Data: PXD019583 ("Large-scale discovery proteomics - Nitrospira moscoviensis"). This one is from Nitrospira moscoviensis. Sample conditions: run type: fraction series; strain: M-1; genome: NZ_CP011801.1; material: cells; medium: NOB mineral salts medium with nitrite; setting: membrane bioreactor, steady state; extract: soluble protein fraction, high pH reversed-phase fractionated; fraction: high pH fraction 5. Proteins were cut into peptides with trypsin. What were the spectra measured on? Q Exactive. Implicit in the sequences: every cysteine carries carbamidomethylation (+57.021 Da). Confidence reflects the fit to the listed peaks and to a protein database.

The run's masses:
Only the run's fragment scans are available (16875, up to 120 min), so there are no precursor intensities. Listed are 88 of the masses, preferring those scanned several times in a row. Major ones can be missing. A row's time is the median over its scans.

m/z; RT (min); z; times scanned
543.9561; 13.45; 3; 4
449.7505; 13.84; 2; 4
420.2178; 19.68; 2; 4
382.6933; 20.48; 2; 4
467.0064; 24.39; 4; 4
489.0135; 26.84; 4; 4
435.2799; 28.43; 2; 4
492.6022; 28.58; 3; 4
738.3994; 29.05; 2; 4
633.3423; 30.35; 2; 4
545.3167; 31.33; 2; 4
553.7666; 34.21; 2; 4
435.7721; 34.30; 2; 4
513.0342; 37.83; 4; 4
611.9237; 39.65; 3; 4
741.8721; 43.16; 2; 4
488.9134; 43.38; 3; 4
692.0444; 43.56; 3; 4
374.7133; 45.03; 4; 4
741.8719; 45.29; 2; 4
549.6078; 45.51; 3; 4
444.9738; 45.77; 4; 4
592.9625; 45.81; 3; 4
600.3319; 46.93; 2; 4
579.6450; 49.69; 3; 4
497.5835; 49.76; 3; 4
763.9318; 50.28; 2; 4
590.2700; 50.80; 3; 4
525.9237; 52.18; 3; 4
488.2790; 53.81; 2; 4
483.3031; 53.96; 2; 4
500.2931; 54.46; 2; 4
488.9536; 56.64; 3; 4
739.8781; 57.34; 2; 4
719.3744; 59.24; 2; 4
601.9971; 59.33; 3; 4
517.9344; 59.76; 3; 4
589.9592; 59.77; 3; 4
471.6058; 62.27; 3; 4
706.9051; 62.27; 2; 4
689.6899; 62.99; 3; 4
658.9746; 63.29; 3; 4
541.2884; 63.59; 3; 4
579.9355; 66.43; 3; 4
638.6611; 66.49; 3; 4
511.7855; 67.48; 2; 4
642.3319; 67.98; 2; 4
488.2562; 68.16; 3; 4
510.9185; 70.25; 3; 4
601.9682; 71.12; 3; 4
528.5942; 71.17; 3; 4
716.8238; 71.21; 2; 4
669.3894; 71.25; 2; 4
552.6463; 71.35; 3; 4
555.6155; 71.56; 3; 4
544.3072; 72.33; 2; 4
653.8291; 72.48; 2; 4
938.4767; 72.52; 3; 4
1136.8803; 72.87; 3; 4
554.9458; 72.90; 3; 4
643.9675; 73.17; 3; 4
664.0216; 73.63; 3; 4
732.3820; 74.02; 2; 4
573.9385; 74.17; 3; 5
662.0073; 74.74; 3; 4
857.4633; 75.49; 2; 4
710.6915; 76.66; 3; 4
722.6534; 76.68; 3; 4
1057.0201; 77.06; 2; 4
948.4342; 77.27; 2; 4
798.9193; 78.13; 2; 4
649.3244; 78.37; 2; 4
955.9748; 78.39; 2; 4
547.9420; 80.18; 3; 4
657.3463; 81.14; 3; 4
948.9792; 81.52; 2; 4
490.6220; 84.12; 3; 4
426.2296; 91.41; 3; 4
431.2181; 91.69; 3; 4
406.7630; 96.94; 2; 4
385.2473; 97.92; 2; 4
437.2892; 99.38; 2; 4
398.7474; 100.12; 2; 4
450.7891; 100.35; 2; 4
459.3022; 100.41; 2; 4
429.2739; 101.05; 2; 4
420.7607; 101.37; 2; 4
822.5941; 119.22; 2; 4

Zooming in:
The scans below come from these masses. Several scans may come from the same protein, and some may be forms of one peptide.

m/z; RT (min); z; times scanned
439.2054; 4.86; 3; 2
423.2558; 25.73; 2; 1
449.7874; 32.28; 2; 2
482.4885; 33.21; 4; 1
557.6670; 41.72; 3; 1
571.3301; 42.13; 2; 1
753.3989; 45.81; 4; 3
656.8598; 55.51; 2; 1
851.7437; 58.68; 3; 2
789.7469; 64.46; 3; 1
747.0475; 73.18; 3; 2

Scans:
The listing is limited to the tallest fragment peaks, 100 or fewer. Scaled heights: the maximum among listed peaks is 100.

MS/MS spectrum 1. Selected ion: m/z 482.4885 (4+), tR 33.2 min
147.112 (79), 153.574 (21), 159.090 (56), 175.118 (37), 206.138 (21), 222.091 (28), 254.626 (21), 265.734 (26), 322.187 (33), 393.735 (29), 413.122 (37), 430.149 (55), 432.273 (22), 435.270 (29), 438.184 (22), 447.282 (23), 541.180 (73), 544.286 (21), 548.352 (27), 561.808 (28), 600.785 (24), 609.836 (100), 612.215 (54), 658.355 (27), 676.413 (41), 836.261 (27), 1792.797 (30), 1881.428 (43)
Peak annotations: y1 147.11 | imm W 159.09 | b3 413.12 | b4 541.18 | y10^2 609.84 | b5 612.22 | y5 658.36
Proposed peptide: HCDQAPPAHVRPDLWK (confidence 0.90)

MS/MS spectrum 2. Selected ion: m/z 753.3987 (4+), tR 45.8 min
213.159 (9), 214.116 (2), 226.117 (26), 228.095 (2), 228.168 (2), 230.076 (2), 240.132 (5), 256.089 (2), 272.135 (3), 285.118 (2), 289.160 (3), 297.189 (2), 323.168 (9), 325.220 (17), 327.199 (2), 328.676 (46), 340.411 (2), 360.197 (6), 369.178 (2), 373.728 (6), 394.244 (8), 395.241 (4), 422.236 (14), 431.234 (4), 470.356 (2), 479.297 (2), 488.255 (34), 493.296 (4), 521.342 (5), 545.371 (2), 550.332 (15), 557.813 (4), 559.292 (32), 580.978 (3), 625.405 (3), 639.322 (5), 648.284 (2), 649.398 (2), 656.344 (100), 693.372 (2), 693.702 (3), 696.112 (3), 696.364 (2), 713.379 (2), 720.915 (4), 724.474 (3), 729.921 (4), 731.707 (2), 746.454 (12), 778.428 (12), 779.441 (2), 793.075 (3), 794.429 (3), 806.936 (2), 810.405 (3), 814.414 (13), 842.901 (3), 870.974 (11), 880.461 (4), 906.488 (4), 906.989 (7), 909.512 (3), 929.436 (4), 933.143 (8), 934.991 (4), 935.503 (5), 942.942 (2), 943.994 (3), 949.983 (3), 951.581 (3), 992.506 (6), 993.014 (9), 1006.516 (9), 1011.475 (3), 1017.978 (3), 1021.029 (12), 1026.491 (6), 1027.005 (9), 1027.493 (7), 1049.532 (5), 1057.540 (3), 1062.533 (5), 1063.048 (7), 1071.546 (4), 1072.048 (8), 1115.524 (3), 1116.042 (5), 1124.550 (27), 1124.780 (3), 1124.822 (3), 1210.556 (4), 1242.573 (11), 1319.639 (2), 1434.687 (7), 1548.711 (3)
Peak annotations: b2 213.16 | internal PGA 226.12 | internal VK 228.17 | internal GDG 230.08 | internal PAA 240.13 | y2-NH3 272.14 | y2 289.16 | internal PGAP 323.17 | internal PVK 325.22 | y7^2 328.68 | y3 360.20 | internal PGAPV 422.24 | y4 431.23 | y5 488.26 | internal PVKPV 521.34 | internal PGAPVK 550.33 | y6 559.29 | y7-NH3 639.32 | y7 656.34 | y9 814.41 | y10 929.44 | y30^3 933.14 | y22-NH3^2 1017.98 | y22^2 1026.49 | y24-NH3^2 1116.04 | y24^2 1124.55 | y14 1242.57
Proposed peptide: LVPGAPVKPVPAAEAVRN[Deamidated]GQAGDGTPAGAANR with an M+1 precursor (confidence 0.90)

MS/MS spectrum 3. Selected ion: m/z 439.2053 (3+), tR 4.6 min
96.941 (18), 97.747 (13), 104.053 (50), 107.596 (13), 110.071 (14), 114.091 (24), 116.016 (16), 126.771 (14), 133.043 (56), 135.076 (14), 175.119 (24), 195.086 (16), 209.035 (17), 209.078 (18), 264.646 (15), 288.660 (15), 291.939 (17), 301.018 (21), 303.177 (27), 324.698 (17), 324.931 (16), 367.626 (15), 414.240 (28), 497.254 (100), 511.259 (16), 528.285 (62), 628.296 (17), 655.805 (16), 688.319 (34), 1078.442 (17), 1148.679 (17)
Peak annotations: imm M 104.05 | imm H 110.07 | imm C(cam) 133.04 | y1 175.12 | internal GH 195.09 | b5^2 264.65 | y2 303.18 | b4 414.24 | y4 497.25 | b5-NH3 511.26 | b5 528.29 | y5 628.30 | b6 688.32
Proposed peptide: RISGNCMGHQR (confidence 0.99)

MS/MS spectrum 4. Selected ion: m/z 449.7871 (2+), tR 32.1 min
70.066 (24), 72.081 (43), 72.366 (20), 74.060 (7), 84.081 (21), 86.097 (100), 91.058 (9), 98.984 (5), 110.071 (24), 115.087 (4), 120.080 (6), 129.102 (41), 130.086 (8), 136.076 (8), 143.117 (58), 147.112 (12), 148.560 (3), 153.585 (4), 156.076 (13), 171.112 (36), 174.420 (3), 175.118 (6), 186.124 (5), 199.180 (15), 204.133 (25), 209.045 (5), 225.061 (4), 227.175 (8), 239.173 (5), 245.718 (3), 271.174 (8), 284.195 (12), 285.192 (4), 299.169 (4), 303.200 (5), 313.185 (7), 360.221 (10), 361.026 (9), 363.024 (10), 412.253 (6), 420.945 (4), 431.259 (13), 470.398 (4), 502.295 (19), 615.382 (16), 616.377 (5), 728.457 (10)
Peak annotations: imm V 72.08 | imm K-NH3 84.08 | imm L/I 86.10 | y1-H2O 129.10 | y1-NH3 130.09 | a2 143.12 | y1 147.11 | b2 171.11 | y2-H2O 186.12 | internal IL-CO 199.18 | y2 204.13 | internal IL 227.18 | b3 284.20 | y3-H2O 285.19 | internal AAGV 299.17 | y3 303.20 | internal LAAG 313.19 | y4 360.22 | y5 431.26 | y6 502.30 | y7 615.38 | y8 728.46
Proposed peptide: AVILAAGVGK (confidence 0.99)

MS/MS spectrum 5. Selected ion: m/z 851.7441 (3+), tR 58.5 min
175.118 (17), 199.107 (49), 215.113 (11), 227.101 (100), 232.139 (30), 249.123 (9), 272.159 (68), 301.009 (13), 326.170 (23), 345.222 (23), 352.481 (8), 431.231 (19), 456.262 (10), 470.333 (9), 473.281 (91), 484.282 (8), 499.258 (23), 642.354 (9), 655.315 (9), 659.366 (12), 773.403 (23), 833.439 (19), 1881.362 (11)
Peak annotations: none made
Proposed peptide: no peptide assigned

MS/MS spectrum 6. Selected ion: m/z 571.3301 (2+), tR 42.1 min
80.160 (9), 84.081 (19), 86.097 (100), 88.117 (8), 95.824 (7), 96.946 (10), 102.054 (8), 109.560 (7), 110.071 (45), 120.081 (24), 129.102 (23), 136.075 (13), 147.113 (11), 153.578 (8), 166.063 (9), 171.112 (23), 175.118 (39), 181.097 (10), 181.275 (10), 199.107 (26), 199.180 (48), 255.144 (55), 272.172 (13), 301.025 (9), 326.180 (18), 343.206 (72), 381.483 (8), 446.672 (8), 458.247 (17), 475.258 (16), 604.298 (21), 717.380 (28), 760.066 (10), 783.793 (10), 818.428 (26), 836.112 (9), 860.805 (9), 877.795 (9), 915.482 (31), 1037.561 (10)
Peak annotations: imm L/I 86.10 | imm E 102.05 | y1 175.12 | a2 199.18 | y8^2 458.25 | y4 475.26 | y5 604.30 | y6 717.38 | y7 818.43 | y8 915.48
Proposed peptide: LLPTIEQTAR (confidence 0.99)

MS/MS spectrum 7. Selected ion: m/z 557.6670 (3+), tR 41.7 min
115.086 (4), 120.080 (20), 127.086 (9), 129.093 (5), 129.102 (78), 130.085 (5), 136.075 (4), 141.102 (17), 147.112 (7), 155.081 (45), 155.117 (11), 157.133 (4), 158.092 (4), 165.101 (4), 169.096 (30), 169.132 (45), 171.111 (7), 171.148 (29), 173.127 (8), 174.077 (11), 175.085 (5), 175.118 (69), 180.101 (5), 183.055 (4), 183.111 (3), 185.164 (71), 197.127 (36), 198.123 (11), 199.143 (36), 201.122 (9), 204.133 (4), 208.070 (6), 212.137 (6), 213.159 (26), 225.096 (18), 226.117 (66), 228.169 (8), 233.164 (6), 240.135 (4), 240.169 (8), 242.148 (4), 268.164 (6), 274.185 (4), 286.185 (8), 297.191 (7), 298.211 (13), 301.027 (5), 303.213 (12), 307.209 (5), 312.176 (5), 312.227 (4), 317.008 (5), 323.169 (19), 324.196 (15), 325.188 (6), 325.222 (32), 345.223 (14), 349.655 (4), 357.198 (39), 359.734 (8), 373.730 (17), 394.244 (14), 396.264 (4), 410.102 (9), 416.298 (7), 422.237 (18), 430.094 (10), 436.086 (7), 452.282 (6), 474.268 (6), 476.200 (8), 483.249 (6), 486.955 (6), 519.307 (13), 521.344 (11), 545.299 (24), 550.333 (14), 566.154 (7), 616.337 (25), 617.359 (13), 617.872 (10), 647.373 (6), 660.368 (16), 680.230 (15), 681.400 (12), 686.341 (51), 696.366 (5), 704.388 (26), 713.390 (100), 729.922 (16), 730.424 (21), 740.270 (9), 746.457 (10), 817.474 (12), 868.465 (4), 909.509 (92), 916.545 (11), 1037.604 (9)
Peak annotations: y1-NH3 158.09 | y1 175.12 | a2 185.16 | b2 213.16 | internal PGA 226.12 | internal PAA 240.14 | internal APV 268.16 | y2 274.19 | internal PGAP 323.17 | internal PVK 325.22 | y3 345.22 | y7^2 357.20 | internal PGAPV 422.24 | y4 474.27 | y10^2 519.31 | internal PVKPV 521.34 | y5 545.30 | internal PGAPVK 550.33 | y6 616.34 | y12^2 617.36 | y14^2 681.40 | y7-NH3 696.37 | y7 713.39 | y15^2 729.92 | y15^2 13C 730.42 | y9 909.51 | y10 1037.60
Proposed peptide: LVPGAPVKPVPAAEAVR (confidence 0.99)
Likely also present: VVVIGATGTIGK (2+), giving y1 147.11 | b2 199.14 | y2 204.13 | b3 298.21 | y7 647.37 | y8 704.39 | y9 817.47 | y10 916.55

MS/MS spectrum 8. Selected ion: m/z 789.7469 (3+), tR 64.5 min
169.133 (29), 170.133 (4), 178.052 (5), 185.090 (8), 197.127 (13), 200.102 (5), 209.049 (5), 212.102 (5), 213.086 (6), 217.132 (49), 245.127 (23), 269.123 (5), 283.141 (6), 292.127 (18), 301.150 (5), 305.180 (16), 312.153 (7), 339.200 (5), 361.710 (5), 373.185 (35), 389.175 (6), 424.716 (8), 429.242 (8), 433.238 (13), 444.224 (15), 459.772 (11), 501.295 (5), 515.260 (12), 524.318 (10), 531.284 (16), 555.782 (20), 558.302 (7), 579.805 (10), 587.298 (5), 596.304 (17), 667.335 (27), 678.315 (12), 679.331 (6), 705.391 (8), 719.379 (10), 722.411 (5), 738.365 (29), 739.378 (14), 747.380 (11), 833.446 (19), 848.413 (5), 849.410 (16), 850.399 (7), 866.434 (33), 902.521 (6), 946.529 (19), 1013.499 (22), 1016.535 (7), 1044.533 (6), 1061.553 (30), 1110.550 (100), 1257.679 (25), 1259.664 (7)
Peak annotations: internal PV-CO 169.13 | internal DP-CO 185.09 | internal PV 197.13 | internal QA 200.10 | internal DP 213.09 | internal PF-CO 217.13 | internal PF 245.13 | b3-H2O 283.14 | internal YQ 292.13 | b3 301.15 | y3 305.18 | internal DPV 312.15 | internal PFQ 373.19 | y8-H2O^2 424.72 | b4 429.24 | y4 433.24 | internal PFQA 444.22 | internal PFQAA 515.26 | b5-H2O 524.32 | b9^2 531.28 | y10^2 555.78 | b10^2 579.81 | y5 596.30 | y6 667.34 | internal PFQAAY 678.32 | b6 705.39 | y7 738.37 | b7 833.45 | y8-H2O 848.41 | y8-NH3 849.41 | y8 866.43 | b8 946.53 | y9 1013.50 | b9-NH3 1044.53 | b9 1061.55 | y10 1110.55 | b11 1257.68
Proposed peptide: KGDKLYQIDPVPFQAAYQSAK (confidence 0.99)

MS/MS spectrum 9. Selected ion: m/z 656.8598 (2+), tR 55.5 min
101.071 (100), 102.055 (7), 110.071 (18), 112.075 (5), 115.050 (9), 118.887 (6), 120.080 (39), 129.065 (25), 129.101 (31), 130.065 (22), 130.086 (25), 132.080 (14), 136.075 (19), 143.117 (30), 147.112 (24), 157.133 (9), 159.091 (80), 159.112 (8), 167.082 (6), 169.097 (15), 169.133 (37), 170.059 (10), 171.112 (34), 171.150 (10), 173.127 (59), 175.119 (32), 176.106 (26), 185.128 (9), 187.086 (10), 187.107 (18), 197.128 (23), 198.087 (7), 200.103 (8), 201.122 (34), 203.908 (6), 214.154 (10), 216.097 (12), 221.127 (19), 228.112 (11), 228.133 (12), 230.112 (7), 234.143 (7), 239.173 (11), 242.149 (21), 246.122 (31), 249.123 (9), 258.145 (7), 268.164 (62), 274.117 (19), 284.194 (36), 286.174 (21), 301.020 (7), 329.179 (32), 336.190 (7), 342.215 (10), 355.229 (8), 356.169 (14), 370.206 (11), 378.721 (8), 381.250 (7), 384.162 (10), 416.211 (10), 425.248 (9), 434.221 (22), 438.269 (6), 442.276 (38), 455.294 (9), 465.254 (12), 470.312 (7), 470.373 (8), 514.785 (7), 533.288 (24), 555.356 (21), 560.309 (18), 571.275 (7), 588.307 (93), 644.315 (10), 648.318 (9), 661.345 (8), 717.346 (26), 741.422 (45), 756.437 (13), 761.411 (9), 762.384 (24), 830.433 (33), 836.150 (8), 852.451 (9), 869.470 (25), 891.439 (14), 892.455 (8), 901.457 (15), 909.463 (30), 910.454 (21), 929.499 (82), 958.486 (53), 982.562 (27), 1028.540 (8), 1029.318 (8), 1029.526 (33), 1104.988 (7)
Peak annotations: imm E 102.06 | a2 143.12 | b2 171.11 | y1 175.12 | b3 284.19 | b4 355.23 | y6-NH3 571.28 | y6 588.31 | y7 717.35 | y8 830.43 | y9 901.46 | y10 958.49 | y11 1029.53
Proposed peptide: GLLAGALEPATSGR (confidence 0.99)
Likely also present: GASWFTQVGTEK (2+), giving b2 129.07 | y1 147.11 | b3 216.10 | y4 434.22 | y5 533.29 | y6 661.35 | y8 909.46

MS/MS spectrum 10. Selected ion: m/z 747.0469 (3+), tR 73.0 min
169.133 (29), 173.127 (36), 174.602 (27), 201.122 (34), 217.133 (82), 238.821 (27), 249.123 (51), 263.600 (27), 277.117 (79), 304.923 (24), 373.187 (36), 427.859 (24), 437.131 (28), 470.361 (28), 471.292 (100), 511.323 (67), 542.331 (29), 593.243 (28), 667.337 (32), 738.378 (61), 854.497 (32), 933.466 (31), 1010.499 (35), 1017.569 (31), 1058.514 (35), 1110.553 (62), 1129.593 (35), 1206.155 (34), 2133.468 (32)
Compared with scan 8, this peptide measures about 128.10 Da lighter. The peaks in common include that scan's y6, y7 and y10. Moved by the same mass: scan 8's b9 to 933.47 (b8 here), b11 to 1129.59 (b10 here).
Peak annotations: y2-NH3 201.12 | internal PFQ 373.19 | y6 667.34 | y7 738.38 | b8 933.47 | y10 1110.55 | b10 1129.59
Proposed peptide: GDKLYQIDPVPFQAAYQSAK (confidence 0.60)

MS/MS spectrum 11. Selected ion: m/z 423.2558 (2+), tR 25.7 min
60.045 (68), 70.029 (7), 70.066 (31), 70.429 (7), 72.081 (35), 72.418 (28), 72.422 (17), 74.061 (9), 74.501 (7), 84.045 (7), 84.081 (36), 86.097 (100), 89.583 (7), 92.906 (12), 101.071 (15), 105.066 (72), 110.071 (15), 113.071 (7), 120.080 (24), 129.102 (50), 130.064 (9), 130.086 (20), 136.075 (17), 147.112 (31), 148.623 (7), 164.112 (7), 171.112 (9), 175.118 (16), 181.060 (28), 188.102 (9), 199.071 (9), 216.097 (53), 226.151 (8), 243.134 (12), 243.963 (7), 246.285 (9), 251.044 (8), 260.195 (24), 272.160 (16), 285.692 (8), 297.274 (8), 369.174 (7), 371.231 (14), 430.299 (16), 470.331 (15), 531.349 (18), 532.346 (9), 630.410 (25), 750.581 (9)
Peak annotations: a1 60.05 | imm V 72.08 | imm T 74.06 | imm Q-NH3 84.05 | imm K-NH3 84.08 | imm L/I 86.10 | imm Q 101.07 | y1-H2O 129.10 | y1-NH3 130.09 | y1 147.11 | internal GI 171.11 | a2 188.10 | b2-NH3 199.07 | b2 216.10 | y2 260.20 | internal TGI 272.16 | y7-NH3^2 371.23 | y4 430.30 | y5 531.35 | y6 630.41
Proposed peptide: SQVTGILK (confidence 0.99)

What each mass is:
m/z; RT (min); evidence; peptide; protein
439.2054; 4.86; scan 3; RISGNCMGHQR; rpsR
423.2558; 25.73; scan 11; SQVTGILK; RND efflux system, membrane fusion protein (A0A0K2G6A9)
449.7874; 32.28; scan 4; AVILAAGVGK; Putative Sugar nucleotidyltransferase (A0A0K2G7Y4)
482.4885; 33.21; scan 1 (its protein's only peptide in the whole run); HCDQAPPAHVRPDLWK; PD-(D/E)XK endonuclease-like domain-containing protein (A0A0K2GCJ3) (rests on one peptide)
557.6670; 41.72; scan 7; LVPGAPVKPVPAAEAVR; RND efflux system, membrane fusion protein (A0A0K2G6A9)
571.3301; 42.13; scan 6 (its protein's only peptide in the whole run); LLPTIEQTAR; yaaI (rests on one peptide)
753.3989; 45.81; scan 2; LVPGAPVKPVPAAEAVRN[Deamidated]GQAGDGTPAGAANR with an M+1 precursor; RND efflux system, membrane fusion protein (A0A0K2G6A9)
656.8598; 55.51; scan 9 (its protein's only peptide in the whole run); GLLAGALEPATSGR; Putative Aldo-keto reductase (A0A0K2GDJ8) (rests on one peptide)
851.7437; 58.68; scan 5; no label; -
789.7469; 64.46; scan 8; KGDKLYQIDPVPFQAAYQSAK; RND efflux system, membrane fusion protein (A0A0K2G6A9)
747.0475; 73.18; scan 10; GDKLYQIDPVPFQAAYQSAK (uncertain); RND efflux system, membrane fusion protein (A0A0K2G6A9), if the peptide is right

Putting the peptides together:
- Scans 2, 7, 8 and 11: 4 peptides of RND efflux system, membrane fusion protein (NITMOv2_0024, A0A0K2G6A9). These scans cover residues 75-82, 94-114 and 371-402 of its 415 residues. Scan 10 may belong here too.